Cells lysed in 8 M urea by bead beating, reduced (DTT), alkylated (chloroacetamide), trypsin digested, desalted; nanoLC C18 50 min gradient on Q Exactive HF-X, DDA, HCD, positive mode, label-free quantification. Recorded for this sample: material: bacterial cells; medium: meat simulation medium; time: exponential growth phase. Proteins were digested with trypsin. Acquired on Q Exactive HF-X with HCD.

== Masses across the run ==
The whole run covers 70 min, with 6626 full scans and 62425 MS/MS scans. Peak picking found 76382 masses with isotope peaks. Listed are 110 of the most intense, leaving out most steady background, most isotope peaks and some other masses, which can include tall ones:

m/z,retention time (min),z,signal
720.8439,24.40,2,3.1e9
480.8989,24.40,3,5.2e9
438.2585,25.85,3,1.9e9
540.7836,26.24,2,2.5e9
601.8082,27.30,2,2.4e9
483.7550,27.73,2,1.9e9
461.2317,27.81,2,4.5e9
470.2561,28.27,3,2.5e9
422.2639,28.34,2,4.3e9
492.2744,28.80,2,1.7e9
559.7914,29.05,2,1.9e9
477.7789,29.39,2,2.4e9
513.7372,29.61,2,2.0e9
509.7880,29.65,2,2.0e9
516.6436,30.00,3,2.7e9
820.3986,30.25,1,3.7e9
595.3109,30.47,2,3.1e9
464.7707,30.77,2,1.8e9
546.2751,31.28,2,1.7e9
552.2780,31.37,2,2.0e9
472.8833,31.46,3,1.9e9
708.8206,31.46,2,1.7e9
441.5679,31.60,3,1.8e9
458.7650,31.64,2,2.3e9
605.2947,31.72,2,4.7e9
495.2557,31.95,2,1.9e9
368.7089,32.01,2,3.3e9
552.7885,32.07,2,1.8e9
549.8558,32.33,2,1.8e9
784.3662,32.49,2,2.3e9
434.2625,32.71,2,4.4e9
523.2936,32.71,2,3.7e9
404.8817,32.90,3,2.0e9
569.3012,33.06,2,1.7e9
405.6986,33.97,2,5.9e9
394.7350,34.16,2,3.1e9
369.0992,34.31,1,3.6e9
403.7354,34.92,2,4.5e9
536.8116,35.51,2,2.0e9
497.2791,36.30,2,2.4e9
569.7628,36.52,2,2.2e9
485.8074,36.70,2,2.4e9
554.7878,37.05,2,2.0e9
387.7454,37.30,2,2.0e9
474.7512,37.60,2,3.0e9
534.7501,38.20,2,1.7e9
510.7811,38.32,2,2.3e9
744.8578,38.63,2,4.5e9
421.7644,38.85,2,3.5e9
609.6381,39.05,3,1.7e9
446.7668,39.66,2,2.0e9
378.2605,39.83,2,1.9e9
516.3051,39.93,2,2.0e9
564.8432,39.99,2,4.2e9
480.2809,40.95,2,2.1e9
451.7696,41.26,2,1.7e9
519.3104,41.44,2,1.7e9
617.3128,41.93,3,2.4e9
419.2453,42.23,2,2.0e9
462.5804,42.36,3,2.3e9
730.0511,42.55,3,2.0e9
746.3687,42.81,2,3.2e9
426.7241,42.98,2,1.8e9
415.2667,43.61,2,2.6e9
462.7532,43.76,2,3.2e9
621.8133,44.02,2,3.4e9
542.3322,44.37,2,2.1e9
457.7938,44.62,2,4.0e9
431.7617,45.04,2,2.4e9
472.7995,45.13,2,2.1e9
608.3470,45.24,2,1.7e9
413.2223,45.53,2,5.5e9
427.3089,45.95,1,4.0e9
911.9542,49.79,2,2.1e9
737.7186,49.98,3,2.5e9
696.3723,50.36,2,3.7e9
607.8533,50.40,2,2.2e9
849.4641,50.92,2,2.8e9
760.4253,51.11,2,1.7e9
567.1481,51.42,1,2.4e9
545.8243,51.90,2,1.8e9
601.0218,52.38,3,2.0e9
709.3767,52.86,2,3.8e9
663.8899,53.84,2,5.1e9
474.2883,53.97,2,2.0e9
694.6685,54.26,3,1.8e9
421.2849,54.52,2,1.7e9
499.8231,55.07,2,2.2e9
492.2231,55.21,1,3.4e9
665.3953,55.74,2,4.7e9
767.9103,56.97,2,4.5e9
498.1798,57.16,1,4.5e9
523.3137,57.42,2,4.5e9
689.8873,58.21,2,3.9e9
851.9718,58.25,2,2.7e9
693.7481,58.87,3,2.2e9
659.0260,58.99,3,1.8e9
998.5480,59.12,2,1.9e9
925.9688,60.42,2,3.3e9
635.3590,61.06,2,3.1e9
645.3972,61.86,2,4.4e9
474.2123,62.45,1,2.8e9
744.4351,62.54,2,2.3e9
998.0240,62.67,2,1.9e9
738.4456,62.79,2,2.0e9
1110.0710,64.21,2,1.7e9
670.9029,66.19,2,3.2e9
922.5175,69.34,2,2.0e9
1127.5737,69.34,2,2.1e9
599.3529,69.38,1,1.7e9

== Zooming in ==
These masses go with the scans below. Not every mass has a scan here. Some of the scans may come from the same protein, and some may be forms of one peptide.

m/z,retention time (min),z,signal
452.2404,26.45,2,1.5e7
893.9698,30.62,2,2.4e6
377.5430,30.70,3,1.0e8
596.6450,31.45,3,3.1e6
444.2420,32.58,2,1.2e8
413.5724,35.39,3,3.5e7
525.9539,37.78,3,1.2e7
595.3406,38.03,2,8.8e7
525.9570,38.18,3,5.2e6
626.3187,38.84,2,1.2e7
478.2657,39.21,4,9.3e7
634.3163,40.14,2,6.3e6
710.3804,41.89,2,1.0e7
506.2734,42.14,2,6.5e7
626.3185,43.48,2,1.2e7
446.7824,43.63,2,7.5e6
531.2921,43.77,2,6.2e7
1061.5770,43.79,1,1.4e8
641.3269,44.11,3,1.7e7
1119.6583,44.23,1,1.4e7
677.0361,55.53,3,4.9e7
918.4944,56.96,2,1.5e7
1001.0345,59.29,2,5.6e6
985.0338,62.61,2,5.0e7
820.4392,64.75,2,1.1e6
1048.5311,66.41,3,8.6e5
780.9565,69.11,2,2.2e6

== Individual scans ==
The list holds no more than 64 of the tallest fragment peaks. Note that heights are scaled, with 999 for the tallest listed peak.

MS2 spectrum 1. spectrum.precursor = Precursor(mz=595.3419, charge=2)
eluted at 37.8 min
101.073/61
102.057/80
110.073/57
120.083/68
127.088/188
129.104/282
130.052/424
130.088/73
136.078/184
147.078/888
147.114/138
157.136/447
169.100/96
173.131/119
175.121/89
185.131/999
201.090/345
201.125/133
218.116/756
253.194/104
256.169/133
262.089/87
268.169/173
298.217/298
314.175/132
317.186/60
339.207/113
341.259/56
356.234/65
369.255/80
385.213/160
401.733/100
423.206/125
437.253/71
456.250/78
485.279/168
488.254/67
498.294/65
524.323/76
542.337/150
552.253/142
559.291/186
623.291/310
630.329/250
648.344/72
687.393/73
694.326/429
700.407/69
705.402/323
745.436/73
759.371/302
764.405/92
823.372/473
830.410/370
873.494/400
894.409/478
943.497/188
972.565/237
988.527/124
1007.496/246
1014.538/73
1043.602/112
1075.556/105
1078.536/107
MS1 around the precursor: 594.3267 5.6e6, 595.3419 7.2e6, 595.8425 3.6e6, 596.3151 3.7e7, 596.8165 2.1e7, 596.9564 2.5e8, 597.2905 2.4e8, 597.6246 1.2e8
Ions assigned:
147.078 → y1
218.116 → y2
317.186 → y3
485.279 → y5
648.344 → y6
356.234 → b3
542.337 → b5
705.402 → b6
401.733 → b7 2+
873.494 → b8
437.253 → b8 2+
972.565 → b9
1043.602 → b10
130.052 → y1-NH3
201.090 → y2-NH3
339.207 → b3-NH3
524.323 → b5-H2O
687.393 → b6-H2O
268.169 → PAV internal
101.073 → imm. Q
136.078 → imm. Y
Candidate sequences:
1) KQVSVYPAVAQ (99%)
Looks chimeric with: IALAEAAETM(ox)R/2 at m/z 596.31, with y1 175.121, b2 185.131, b3 298.217, b4 369.255, y3 423.206, y4 552.253, y5 623.291, y6 694.326, y7 823.372, y8 894.409, y9 1007.496, y10 1078.536

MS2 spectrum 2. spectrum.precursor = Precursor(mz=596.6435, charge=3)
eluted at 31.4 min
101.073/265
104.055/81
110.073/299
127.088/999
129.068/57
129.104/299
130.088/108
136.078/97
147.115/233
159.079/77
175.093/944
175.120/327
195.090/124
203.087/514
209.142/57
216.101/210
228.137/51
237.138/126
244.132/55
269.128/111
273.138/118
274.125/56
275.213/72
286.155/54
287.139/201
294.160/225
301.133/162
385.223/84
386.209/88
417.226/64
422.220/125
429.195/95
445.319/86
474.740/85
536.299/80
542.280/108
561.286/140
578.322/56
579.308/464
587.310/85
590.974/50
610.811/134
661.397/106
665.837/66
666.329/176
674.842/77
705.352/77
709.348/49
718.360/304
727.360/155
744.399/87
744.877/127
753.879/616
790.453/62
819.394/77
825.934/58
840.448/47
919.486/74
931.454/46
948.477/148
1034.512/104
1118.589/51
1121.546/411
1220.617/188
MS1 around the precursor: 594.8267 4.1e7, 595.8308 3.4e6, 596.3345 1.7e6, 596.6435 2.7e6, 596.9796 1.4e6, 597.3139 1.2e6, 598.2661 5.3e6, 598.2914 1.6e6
Ions assigned:
147.115 → y1
705.352 → y6
417.226 → y7 2+
948.477 → y8
474.740 → y8 2+
1118.589 → y10
744.399 → y14 2+
825.934 → y15 2+
301.133 → b2
429.195 → b4
542.280 → b5
727.360 → b7
840.448 → b8
129.104 → y1-H2O
130.088 → y1-NH3
931.454 → y8-NH3
709.348 → b7-H2O
273.138 → a2
590.974 → prec-NH3 3+
101.073 → imm. Q
110.073 → imm. H
136.078 → imm. Y
Candidate sequences:
1) HYGALQGLN(deam)KQETAEK (98%)

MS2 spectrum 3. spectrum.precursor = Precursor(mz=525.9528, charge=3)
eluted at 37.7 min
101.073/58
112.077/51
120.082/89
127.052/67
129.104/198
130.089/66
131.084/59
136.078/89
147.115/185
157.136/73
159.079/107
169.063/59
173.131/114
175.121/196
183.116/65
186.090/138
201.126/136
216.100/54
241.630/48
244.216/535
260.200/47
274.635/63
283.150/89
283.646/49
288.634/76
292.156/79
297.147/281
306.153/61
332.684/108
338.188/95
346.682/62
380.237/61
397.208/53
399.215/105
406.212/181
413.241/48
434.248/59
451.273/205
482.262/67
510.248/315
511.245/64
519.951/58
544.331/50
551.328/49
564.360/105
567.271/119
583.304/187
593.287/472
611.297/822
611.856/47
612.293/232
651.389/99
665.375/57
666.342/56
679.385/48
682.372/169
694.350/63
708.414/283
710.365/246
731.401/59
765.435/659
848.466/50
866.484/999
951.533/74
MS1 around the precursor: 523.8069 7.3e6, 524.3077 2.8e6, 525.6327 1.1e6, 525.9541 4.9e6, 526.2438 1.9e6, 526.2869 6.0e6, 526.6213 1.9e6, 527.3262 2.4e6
Ions assigned:
175.121 → y1
338.188 → y2
451.273 → y3
564.360 → y4
651.389 → y5
708.414 → y6
765.435 → y7
866.484 → y8
510.248 → b5
611.297 → b6
306.153 → b6 2+
710.365 → b7
406.212 → b8 2+
434.248 → y3-NH3
848.466 → y8-H2O
666.342 → y13-NH3 2+
593.287 → b6-H2O
297.147 → b6-H2O 2+
346.682 → b7-H2O 2+
397.208 → b8-H2O 2+
583.304 → a6
682.372 → a7
519.951 → prec-H2O 3+
131.084 → TG-CO internal
159.079 → TG internal
169.063 → AD(-h2o) internal
173.131 → TV-CO internal
183.116 → TV-H2O internal
186.090 → GQ internal
201.126 → TV internal
216.100 → TGG internal
101.073 → imm. Q
136.078 → imm. Y
Candidate sequences:
1) RAD(-h2o)GQTVTGGSILYR (80%)
2) other (20%)

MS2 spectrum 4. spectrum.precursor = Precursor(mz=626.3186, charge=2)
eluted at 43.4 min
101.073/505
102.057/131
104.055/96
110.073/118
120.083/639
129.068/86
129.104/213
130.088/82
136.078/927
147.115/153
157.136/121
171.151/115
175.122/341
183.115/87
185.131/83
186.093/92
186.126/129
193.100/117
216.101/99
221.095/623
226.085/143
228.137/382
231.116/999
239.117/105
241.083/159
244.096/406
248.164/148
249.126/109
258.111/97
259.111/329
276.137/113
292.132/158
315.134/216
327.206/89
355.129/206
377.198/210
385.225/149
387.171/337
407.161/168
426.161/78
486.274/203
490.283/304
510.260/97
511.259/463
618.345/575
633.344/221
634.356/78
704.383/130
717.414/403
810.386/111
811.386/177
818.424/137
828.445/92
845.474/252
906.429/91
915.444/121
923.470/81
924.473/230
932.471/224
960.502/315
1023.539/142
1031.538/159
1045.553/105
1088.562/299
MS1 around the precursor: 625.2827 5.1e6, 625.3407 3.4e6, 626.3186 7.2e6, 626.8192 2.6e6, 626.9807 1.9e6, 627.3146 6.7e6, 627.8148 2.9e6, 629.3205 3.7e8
Ions assigned:
175.122 → y1
377.198 → y2
490.283 → y3
618.345 → y4
717.414 → y5
845.474 → y6
960.502 → y7
1031.538 → y8
1088.562 → y9
221.095 → b2
292.132 → b3
407.161 → b4
828.445 → y6-NH3
193.100 → a2
244.096 → GAD internal
315.134 → ADQ internal
101.073 → imm. Q
136.078 → imm. Y
Candidate sequences:
1) YGADQVQLW(ox)R (90%)

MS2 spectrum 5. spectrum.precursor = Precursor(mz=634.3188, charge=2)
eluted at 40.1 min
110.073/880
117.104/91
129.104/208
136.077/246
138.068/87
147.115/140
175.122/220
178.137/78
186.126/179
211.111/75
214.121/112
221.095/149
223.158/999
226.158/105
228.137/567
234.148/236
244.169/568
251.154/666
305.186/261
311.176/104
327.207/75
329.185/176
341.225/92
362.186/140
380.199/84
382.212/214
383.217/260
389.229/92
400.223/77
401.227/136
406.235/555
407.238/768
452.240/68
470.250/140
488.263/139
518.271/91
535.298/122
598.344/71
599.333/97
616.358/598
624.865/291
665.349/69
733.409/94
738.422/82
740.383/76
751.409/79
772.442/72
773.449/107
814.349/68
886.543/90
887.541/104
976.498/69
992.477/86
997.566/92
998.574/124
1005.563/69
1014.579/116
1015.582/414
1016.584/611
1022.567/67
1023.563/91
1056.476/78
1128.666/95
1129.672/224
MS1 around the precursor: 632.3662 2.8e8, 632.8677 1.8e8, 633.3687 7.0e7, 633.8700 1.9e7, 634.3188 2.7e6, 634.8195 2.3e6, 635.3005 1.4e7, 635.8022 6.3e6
Ions assigned: none
Candidate sequences: unassigned

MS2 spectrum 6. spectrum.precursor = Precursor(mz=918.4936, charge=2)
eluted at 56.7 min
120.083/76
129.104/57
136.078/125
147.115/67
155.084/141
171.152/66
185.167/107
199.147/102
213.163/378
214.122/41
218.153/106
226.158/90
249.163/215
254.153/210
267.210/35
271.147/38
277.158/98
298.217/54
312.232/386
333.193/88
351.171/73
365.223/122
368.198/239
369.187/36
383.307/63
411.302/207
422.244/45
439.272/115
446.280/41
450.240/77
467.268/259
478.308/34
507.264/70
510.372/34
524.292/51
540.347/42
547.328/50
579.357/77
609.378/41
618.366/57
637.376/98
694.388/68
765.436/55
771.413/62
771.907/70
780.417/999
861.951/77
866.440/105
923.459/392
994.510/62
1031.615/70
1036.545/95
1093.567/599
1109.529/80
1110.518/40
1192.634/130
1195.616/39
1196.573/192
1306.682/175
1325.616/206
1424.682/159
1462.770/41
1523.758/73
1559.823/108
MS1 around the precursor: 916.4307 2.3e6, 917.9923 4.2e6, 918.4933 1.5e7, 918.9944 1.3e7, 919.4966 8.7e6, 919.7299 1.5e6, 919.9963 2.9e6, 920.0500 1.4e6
Ions assigned:
147.115 → y1
218.153 → y2
365.223 → y3
478.308 → y4
579.357 → y5
694.388 → y6
866.440 → y8
923.459 → y9
1036.545 → y10
1093.567 → y11
1192.634 → y12
1306.682 → y13
1462.770 → y15
1559.823 → y16
780.417 → y16 2+
861.951 → y17 2+
277.158 → b2
129.104 → y1-H2O
771.413 → y16-H2O 2+
771.907 → y16-NH3 2+
249.163 → a2
155.084 → PG internal
214.122 → VN internal
254.153 → PGV internal
368.198 → PGVN internal
467.268 → PGVNV internal
524.292 → PGVNVG internal
120.083 → imm. F
136.078 → imm. Y
Candidate sequences:
1) IYPGVNVGIGGDDTLFAK (99%)

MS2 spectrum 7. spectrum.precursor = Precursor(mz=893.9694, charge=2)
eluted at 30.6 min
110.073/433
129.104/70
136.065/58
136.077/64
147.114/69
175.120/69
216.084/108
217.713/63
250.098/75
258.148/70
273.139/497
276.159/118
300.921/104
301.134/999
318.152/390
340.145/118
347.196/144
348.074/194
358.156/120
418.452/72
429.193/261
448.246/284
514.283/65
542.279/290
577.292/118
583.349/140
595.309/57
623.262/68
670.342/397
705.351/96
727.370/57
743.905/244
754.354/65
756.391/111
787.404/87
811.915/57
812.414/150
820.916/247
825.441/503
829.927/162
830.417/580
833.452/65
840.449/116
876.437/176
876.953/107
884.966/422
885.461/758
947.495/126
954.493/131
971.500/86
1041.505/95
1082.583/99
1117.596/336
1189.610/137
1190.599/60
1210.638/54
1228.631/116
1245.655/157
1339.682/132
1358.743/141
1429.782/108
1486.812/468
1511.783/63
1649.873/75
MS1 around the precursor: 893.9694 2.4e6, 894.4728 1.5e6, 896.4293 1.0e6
Relative to scan 2, this peptide measures about 0.98 Da lighter. The peaks in common include that scan's b2, b4, b5, b7, b8, y1 and y6. Moved by the same mass, divided by the ion's charge: scan 2's y8 to 947.495, y10 to 1117.596, y14 2+ to 743.905, y15 2+ to 825.441.
Ions assigned:
147.114 → y1
276.159 → y2
347.196 → y3
448.246 → y4
577.292 → y5
705.351 → y6
833.452 → y7
947.495 → y8
1117.596 → y10
1245.655 → y11
1358.743 → y12
1429.782 → y13
1486.812 → y14
743.905 → y14 2+
1649.873 → y15
825.441 → y15 2+
301.134 → b2
358.156 → b3
429.193 → b4
542.279 → b5
670.342 → b6
727.370 → b7
840.449 → b8
954.493 → b9
1082.583 → b10
1210.638 → b11
1339.682 → b12
1511.783 → b14
756.391 → b14 2+
820.916 → b15 2+
129.104 → y1-H2O
258.148 → y2-H2O
1228.631 → y11-NH3
340.145 → b3-H2O
811.915 → b15-H2O 2+
812.414 → b15-NH3 2+
273.139 → a2
514.283 → a5
884.966 → prec-H2O 2+
885.461 → prec-NH3 2+
110.073 → imm. H
136.077 → imm. Y
Candidate sequences:
1) HYGALQGLNKQETAEK (99%)

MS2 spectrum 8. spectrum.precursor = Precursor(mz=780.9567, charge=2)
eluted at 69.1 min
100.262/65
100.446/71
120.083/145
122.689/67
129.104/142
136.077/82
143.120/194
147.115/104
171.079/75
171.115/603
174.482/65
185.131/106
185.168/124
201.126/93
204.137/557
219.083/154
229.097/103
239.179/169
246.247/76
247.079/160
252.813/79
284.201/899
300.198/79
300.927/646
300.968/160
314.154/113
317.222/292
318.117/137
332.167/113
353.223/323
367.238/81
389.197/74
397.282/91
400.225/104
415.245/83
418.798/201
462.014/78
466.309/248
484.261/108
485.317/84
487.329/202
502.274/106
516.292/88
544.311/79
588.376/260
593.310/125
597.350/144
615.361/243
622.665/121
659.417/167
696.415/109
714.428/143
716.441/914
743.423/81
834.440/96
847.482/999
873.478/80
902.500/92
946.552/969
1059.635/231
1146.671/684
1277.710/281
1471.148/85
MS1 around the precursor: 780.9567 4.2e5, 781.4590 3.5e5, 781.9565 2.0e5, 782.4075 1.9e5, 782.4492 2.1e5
Ions assigned: none
Candidate sequences: none found

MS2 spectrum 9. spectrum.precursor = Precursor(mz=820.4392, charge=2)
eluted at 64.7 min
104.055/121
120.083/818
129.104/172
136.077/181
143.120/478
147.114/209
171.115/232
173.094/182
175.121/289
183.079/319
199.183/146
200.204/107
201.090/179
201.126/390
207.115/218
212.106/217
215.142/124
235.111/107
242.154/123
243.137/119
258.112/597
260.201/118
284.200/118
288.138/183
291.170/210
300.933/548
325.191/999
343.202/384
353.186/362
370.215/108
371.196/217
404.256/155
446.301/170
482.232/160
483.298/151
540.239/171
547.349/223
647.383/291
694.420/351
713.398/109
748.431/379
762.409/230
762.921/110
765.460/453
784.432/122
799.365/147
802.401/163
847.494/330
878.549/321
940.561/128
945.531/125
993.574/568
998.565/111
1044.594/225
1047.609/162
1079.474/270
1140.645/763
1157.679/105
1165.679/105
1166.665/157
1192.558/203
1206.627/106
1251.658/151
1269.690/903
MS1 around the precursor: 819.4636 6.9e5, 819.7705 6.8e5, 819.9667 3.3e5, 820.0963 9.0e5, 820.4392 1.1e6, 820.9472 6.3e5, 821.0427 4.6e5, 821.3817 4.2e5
Ions assigned:
147.114 → y1
260.201 → y2
446.301 → y4
547.349 → y5
694.420 → y6
765.460 → y7
878.549 → y8
993.574 → y9
1140.645 → y10
1269.690 → y11
201.090 → b2
258.112 → b3
371.196 → b4
129.104 → y1-H2O
748.431 → y7-NH3
183.079 → b2-H2O
353.186 → b4-H2O
482.232 → b5-H2O
173.094 → a2
343.202 → a4
143.120 → GI-CO internal
171.115 → GI internal
215.142 → IE-CO internal
242.154 → AGI internal
243.137 → IE internal
120.083 → imm. F
Candidate sequences:
1) EAGIEFDLAFTSVLK (90%)

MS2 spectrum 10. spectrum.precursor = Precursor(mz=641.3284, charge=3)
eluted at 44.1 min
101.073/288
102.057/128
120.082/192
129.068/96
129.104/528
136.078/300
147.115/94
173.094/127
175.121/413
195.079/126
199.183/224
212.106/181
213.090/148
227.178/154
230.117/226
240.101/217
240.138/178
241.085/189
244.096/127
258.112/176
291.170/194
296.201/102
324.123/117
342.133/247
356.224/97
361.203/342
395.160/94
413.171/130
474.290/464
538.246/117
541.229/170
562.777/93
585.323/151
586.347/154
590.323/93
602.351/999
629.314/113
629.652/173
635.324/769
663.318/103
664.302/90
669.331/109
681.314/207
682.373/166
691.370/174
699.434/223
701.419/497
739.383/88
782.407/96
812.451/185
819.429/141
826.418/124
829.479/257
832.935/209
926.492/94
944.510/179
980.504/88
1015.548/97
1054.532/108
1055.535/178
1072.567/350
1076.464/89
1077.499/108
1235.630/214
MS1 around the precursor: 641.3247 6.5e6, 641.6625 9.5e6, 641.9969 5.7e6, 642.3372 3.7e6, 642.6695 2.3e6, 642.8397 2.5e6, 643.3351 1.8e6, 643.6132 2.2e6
Ions assigned:
175.121 → y1
361.203 → y2
474.290 → y3
602.351 → y4
701.419 → y5
829.479 → y6
944.510 → y7
1015.548 → y8
1072.567 → y9
1235.630 → y10
682.373 → y11 2+
782.407 → y13 2+
832.935 → y14 2+
258.112 → b2
585.323 → y4-NH3
812.451 → y6-NH3
926.492 → y7-H2O
1055.535 → y9-NH3
240.101 → b2-H2O
241.085 → b2-NH3
342.133 → b3-NH3
413.171 → b4-NH3
541.229 → b5-H2O
669.331 → b6-H2O
1076.464 → b10-NH3
538.246 → b10-H2O 2+
101.073 → a1
230.117 → a2
635.324 → prec-H2O 3+
129.068 → GA internal
173.094 → TA internal
244.096 → DQ internal
102.057 → imm. E
136.078 → imm. Y
Candidate sequences:
1) QETAEKYGADQVQLWR (99%)

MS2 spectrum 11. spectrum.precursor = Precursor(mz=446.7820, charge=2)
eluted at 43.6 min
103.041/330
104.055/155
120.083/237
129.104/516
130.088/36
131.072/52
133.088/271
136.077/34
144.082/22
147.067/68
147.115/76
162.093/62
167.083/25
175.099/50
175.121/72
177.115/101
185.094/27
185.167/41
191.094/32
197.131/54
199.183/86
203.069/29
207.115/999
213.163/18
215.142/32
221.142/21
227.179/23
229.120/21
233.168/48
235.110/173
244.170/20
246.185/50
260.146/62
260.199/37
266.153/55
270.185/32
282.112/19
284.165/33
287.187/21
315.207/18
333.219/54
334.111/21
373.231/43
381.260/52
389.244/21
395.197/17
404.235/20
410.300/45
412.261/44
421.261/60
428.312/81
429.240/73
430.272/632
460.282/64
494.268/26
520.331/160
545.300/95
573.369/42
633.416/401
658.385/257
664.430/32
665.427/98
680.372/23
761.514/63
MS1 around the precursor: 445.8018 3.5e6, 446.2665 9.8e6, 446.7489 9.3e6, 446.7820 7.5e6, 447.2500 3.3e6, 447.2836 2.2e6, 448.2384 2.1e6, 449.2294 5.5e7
Ions assigned:
175.121 → y1
421.261 → y3
520.331 → y4
633.416 → y5
761.514 → y6
381.260 → y6 2+
260.146 → b2
373.231 → b3
404.235 → y3-NH3
104.055 → imm. M
120.083 → imm. F
Candidate sequences:
1) MKLVFVR (99%)
Looks chimeric with: SFLDPSVK/2 at m/z 446.75, with y1 147.115, b2 235.110, y2 246.185, y3 333.219, y4 430.272, y5 545.300, y6 658.385

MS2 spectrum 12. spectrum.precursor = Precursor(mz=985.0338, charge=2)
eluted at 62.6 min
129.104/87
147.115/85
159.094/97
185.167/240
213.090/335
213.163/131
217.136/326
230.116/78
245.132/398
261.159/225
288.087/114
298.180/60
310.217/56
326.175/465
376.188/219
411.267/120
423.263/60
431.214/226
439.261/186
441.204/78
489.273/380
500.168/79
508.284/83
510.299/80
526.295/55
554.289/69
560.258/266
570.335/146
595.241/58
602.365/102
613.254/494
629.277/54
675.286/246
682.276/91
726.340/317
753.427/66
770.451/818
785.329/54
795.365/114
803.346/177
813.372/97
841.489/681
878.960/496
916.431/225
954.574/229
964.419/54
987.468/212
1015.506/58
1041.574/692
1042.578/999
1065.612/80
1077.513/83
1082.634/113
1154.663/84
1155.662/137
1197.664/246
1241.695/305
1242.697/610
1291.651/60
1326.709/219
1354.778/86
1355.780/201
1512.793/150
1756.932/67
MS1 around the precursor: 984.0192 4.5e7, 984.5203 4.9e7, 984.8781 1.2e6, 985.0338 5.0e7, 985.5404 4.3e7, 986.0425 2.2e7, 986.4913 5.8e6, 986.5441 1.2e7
Ions assigned:
147.115 → y1
261.159 → y2
376.188 → y3
489.273 → y4
770.451 → y7
841.489 → y8
954.574 → y9
1082.634 → y10
1197.664 → y11
1326.709 → y12
1512.793 → y13
878.960 → y15 2+
213.163 → b2
310.217 → b3
1015.506 → b8
129.104 → y1-H2O
753.427 → y7-NH3
1065.612 → y10-NH3
185.167 → a2
431.214 → PFW internal
510.299 → PAILD internal
560.258 → PFWE internal
675.286 → PFWED internal
803.346 → PFWEDQ internal
159.094 → imm. W
Candidate sequences:
1) VIPFWEDQIAPAILDNK (90%)
Looks chimeric with: DGDPDLISIPTSSVFYLK/2 at m/z 984.02, with b3 288.087, y3 423.263, b5 500.168, y4 570.335, b6 613.254, b7 726.340, b8 813.372, y9 1041.574, y10 1154.663, y11 1241.695, y12 1354.778

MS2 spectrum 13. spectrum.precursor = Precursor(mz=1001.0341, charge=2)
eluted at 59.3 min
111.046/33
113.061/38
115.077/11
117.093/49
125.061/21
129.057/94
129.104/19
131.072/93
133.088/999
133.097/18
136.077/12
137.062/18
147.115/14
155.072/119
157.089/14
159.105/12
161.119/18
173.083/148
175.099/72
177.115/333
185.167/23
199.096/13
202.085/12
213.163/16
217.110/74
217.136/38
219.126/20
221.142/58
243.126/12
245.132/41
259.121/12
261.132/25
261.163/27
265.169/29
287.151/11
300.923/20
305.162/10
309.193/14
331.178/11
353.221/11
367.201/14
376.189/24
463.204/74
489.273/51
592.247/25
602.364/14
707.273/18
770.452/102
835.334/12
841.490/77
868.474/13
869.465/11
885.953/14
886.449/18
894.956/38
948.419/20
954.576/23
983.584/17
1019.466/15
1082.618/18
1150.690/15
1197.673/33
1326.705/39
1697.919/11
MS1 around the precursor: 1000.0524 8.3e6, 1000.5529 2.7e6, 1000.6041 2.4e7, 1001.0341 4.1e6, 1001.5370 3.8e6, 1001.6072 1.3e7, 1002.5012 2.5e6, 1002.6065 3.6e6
Ions assigned:
147.115 → y1
376.189 → y3
489.273 → y4
602.364 → y5
770.452 → y7
841.490 → y8
954.576 → y9
1197.673 → y11
1326.705 → y12
894.956 → y15 2+
213.163 → b2
129.104 → y1-H2O
885.953 → y15-H2O 2+
886.449 → y15-NH3 2+
185.167 → a2
Candidate sequences:
1) VIPFW(diox)EDQIAPAILDNK (40%)
2) other (60%)

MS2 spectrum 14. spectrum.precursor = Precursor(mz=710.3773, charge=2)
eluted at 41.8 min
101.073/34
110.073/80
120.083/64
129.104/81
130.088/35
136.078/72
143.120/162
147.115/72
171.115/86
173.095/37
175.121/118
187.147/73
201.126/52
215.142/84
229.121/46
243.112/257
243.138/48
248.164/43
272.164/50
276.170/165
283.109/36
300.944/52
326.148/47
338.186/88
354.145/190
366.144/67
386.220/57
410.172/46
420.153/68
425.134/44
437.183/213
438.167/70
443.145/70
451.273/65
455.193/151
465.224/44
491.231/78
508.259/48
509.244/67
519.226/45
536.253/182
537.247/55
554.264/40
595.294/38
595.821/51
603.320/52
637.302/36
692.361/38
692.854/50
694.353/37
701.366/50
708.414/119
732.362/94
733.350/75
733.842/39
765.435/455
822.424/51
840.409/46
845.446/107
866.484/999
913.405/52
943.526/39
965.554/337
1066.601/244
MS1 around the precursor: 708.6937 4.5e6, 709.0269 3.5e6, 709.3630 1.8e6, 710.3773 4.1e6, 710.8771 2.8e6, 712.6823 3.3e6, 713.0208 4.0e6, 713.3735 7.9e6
Ions assigned:
175.121 → y1
338.186 → y2
451.273 → y3
708.414 → y6
765.435 → y7
866.484 → y8
965.554 → y9
1066.601 → y10
354.145 → b4
455.193 → b5
554.264 → b6
437.183 → b5-H2O
438.167 → b5-NH3
536.253 → b6-H2O
637.302 → b7-H2O
326.148 → a4
701.366 → prec-H2O 2+
201.126 → TV internal
283.109 → D(-h2o)GQ internal
101.073 → imm. Q
136.078 → imm. Y
Candidate sequences:
1) AD(-h2o)GQTVTGGSILYR (85%)
2) other (15%)

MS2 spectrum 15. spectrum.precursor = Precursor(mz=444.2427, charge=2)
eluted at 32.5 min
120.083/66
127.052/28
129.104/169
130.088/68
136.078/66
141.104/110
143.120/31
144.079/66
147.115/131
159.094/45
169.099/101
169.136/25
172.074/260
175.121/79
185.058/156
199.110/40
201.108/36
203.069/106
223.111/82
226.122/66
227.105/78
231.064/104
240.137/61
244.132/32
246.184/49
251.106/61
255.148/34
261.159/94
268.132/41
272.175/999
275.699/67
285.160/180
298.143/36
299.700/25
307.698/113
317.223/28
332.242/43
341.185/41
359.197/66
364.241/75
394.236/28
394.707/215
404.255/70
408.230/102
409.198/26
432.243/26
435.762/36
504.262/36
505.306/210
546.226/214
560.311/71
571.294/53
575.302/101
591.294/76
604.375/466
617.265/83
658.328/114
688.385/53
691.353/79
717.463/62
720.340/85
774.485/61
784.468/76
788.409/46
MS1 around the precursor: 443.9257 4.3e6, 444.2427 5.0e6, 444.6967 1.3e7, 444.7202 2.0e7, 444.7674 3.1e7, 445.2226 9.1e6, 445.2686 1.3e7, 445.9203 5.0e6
Ions assigned:
147.115 → y1
560.311 → y5
691.353 → y6
788.409 → y7
394.707 → y7 2+
129.104 → y1-H2O
130.088 → y1-NH3
169.136 → a2
Candidate sequences:
1) VPMGENLK (90%)
Looks chimeric with: NGIVTSAVK/2 at m/z 444.77, with b2 172.074, y2 246.184, b3 285.160, y3 317.223, y4 404.255, y5 505.306, y6 604.375, y7 717.463, y8 774.485

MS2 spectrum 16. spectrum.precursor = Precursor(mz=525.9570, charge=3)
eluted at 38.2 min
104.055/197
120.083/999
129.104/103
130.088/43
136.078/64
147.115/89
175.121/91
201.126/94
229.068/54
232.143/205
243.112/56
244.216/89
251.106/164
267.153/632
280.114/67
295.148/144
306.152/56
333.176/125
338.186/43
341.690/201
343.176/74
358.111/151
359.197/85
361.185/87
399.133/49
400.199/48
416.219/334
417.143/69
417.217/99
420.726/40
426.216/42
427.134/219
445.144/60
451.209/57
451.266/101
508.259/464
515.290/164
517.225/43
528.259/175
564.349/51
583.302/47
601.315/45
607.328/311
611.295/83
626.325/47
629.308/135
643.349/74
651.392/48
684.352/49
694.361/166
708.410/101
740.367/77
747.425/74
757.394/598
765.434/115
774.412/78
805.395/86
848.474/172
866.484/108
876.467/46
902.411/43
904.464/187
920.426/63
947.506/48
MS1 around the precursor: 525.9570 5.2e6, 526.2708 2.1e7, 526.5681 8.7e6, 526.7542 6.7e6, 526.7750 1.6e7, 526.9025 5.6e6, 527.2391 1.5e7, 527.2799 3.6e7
Compared with scan 14, the neutral mass is about 156.11 Da heavier. The peaks in common include scan 14's y1, y2, y6 and y7.
Ions assigned:
175.121 → y1
338.186 → y2
651.392 → y5
708.410 → y6
765.434 → y7
848.474 → y8
343.176 → b3
400.199 → b4
528.259 → b5
629.308 → b6
747.425 → y7-H2O
611.295 → b6-H2O
306.152 → b6-H2O 2+
601.315 → a6
136.078 → imm. Y
Candidate sequences:
1) RADGQTVT(-h2o)GGSILYR (75%)
2) RADGQT(-h2o)VTGGSILYR (15%)
3) other (10%)
The site of the modification is ambiguous.

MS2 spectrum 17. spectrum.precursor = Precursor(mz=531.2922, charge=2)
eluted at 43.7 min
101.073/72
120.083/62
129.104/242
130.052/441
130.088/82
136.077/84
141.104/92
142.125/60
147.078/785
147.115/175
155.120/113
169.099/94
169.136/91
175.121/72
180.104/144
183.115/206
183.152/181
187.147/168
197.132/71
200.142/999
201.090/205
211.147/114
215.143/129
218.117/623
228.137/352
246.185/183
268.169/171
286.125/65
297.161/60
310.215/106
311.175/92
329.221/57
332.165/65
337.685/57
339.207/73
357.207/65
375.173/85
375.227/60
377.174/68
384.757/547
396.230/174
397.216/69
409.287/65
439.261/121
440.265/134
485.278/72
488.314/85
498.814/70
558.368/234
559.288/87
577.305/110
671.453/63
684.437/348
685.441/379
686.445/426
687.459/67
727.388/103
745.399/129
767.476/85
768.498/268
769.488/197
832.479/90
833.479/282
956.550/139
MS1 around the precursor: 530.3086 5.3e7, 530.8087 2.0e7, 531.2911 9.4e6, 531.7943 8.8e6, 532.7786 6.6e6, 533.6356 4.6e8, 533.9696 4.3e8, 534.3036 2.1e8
Against scan 1, this peptide measures about 128.10 Da lighter. Recurring here: scan 1's y1, y2 and y5. Shifted by that mass: that scan's b3 to 228.137 (b2 here), b6 to 577.305 (b5 here), b8 to 745.399 (b7 here).
Ions assigned:
147.078 → y1
218.117 → y2
485.278 → y5
228.137 → b2
577.305 → b5
745.399 → b7
130.052 → y1-NH3
201.090 → y2-NH3
297.161 → b3-H2O
396.230 → b4-H2O
397.216 → b4-NH3
727.388 → b7-H2O
101.073 → a1
200.142 → a2
268.169 → PAV internal
332.165 → YPA internal
339.207 → PAVA internal
136.077 → imm. Y
Candidate sequences:
1) QVSVYPAVAQ (99%)

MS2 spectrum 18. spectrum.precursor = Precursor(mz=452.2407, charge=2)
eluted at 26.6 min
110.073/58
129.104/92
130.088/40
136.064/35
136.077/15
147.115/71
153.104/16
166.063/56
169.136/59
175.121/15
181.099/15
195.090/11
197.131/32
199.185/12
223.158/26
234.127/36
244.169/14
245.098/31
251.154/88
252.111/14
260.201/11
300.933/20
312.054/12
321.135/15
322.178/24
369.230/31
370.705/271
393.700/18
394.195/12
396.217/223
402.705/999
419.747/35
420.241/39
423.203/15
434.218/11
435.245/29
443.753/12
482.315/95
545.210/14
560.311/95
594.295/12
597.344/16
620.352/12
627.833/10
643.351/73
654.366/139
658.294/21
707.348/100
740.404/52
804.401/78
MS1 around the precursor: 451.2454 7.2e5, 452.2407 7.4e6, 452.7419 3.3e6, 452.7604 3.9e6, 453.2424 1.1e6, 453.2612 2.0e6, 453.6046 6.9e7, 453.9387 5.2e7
Compared with scan 15, this peptide measures about 16.00 Da heavier. The peaks in common include scan 15's y1 and y5. Moved by the same mass, divided by the ion's charge: that scan's y6 to 707.348, y7 to 804.401, y7 2+ to 402.705.
Ions assigned:
147.115 → y1
260.201 → y2
560.311 → y5
707.348 → y6
804.401 → y7
402.705 → y7 2+
197.131 → b2
129.104 → y1-H2O
130.088 → y1-NH3
643.351 → y6-CH4SO
740.404 → y7-CH4SO
370.705 → y7-CH4SO 2+
393.700 → y7-H2O 2+
394.195 → y7-NH3 2+
169.136 → a2
420.241 → prec-CH4SO 2+
245.098 → PM(ox) internal
545.210 → PM(ox)GEN internal
658.294 → PM(ox)GENL internal
Candidate sequences:
1) VPM(ox)GENLK (99%)
Looks chimeric with: IHGDIPPR/2 at m/z 452.76, with y1 175.121, b2 251.154, y3 369.230, b4 423.203, y4 482.315, y5 597.344, y6 654.366

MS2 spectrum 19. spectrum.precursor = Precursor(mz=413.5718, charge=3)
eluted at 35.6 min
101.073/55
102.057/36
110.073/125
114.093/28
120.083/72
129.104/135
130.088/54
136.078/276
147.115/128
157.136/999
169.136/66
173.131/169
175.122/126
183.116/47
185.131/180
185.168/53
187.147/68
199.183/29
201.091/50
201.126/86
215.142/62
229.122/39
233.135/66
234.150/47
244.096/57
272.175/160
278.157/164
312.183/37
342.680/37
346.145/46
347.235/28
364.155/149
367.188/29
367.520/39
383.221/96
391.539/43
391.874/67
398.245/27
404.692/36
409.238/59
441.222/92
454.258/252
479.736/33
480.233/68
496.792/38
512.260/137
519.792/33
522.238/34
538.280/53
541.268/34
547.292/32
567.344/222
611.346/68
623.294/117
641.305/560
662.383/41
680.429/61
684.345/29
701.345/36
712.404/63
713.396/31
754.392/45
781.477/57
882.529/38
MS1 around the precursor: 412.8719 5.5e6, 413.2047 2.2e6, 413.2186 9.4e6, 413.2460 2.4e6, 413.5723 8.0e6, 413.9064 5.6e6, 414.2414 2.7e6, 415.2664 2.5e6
Ions assigned:
175.122 → y1
547.292 → y5
684.345 → y6
342.680 → y6 2+
519.792 → y10 2+
201.126 → b2
183.116 → b2-H2O
173.131 → a2
110.073 → imm. H
Candidate sequences:
1) TVLVAAHGN(deam)SLR (30%)
2) other (70%)

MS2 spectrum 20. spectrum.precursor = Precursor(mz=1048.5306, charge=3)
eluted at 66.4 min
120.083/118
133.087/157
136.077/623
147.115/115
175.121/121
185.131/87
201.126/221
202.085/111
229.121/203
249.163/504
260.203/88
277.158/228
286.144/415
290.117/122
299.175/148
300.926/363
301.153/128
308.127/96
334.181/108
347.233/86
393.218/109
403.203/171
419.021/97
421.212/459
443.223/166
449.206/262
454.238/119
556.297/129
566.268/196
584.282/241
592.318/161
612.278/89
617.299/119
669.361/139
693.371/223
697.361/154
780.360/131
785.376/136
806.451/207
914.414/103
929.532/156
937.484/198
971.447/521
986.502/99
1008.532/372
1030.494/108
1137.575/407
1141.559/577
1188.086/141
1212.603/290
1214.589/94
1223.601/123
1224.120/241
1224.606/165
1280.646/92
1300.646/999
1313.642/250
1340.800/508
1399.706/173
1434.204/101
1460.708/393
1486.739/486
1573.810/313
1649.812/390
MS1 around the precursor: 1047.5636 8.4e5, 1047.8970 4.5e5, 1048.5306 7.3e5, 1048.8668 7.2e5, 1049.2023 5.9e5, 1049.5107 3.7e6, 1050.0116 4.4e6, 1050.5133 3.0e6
Ions assigned: none
Candidate sequences: none found

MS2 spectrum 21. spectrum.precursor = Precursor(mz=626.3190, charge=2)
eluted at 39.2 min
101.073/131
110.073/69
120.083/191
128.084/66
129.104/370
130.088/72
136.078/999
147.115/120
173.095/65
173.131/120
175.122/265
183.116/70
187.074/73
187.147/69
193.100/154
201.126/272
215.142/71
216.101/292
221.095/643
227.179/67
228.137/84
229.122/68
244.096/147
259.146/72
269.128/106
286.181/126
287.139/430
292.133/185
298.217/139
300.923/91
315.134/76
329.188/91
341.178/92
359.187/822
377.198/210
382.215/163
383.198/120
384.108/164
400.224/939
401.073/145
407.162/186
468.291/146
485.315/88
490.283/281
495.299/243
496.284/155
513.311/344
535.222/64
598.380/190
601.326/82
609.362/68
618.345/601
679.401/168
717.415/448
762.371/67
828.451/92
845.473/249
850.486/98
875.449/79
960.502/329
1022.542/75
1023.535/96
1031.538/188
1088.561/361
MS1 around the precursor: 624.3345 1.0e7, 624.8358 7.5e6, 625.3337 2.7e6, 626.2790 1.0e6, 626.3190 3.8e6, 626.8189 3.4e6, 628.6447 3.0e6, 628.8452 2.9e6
The same precursor as scan 4, but 4 min earlier. Shared peaks include that scan's y2, y3, y4, y5, y6, y7, y8 and y9.
Ions assigned:
175.122 → y1
377.198 → y2
490.283 → y3
618.345 → y4
717.415 → y5
845.473 → y6
960.502 → y7
1031.538 → y8
1088.561 → y9
221.095 → b2
292.133 → b3
407.162 → b4
535.222 → b5
359.187 → y2-H2O
828.451 → y6-NH3
193.100 → a2
244.096 → GAD internal
315.134 → ADQ internal
101.073 → imm. Q
136.078 → imm. Y
Candidate sequences:
1) YGADQVQLW(ox)R (90%)

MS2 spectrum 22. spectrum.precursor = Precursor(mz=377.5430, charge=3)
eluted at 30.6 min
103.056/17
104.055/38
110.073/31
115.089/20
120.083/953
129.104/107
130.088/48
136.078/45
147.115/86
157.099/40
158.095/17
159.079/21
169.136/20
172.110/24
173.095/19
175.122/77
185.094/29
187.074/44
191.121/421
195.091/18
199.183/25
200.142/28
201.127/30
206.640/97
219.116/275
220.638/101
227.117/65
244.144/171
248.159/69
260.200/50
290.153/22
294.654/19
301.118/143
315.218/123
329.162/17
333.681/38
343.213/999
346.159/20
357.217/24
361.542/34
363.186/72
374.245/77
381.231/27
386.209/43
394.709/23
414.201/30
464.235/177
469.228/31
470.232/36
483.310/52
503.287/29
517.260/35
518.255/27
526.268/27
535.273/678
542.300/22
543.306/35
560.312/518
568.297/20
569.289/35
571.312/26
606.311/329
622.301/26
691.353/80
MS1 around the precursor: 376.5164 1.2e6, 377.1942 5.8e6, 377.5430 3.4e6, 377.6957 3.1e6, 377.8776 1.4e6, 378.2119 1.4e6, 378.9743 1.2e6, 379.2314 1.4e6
Relative to scan 15, this peptide measures about 243.14 Da heavier. Shared peaks include that scan's y1, y5, y6 and y7 2+.
Ions assigned:
147.115 → y1
260.200 → y2
374.245 → y3
503.287 → y4
560.312 → y5
691.353 → y6
394.709 → y7 2+
244.144 → b2
343.213 → b3
172.110 → b3 2+
220.638 → b4 2+
571.312 → b5
129.104 → y1-H2O
130.088 → y1-NH3
357.217 → y3-NH3
542.300 → y5-H2O
227.117 → b2-NH3
315.218 → a3
301.118 → GEN internal
414.201 → GENL internal
104.055 → imm. M
Candidate sequences:
1) SRVPMGENLK (99%)
Looks chimeric with: FAATGMR/2 at m/z 377.19, with y1 175.122, b2 219.116, b3 290.153, y3 363.186, y4 464.235, y5 535.273, y6 606.311

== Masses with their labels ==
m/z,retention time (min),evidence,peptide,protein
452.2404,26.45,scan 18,VPM(ox)GENLK,gpmA
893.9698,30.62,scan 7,HYGALQGLNKQETAEK,gpmA
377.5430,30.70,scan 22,SRVPMGENLK,gpmA
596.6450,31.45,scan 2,HYGALQGLN(deam)KQETAEK,gpmA
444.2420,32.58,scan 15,VPMGENLK,gpmA
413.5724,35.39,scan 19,TVLVAAHGN(deam)SLR (only a guess),"gpmA, if the peptide is right"
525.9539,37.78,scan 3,RAD(-h2o)GQTVTGGSILYR (uncertain),"rpmA, if the peptide is right"
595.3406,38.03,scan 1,KQVSVYPAVAQ,rpmA
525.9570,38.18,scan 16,RADGQTVT(-h2o)GGSILYR (site uncertain),rpmA
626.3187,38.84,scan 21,YGADQVQLW(ox)R,gpmA
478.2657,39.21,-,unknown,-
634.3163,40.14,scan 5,unknown,-
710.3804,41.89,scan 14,AD(-h2o)GQTVTGGSILYR,rpmA
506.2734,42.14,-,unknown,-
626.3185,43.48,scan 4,YGADQVQLW(ox)R,gpmA
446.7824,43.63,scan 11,MKLVFVR,gpmA
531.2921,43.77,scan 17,QVSVYPAVAQ,rpmA
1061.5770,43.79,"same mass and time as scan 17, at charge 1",QVSVYPAVAQ,rpmA
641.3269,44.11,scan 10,QETAEKYGADQVQLWR,gpmA
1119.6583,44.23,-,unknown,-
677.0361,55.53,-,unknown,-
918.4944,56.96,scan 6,IYPGVNVGIGGDDTLFAK,rpmA
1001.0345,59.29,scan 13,VIPFW(diox)EDQIAPAILDNK (only a guess),"gpmA, if the peptide is right"
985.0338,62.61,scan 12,VIPFWEDQIAPAILDNK,gpmA
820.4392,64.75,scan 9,EAGIEFDLAFTSVLK,gpmA
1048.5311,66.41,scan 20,unknown,-
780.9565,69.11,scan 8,unknown,-

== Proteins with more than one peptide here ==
- Scans 1, 6, 14, 16 and 17: 5 peptides of Large ribosomal subunit protein bL27 (rpmA, A0AAW9K7Q0). These scans cover residues 33-47, 53-70 and 85-95 of its 95 residues. Scan 3 may belong here too.
- Scans 2, 4, 7, 9, 10, 11, 12, 15, 18, 21 and 22: 8 peptides of 2,3-bisphosphoglycerate-dependent phosphoglycerate mutase (gpmA, A0AAW9K2P9). These scans cover residues 1-7, 44-58, 88-113, 143-152 and 158-174 of its 227 residues. Scans 13 and 19 may belong here too.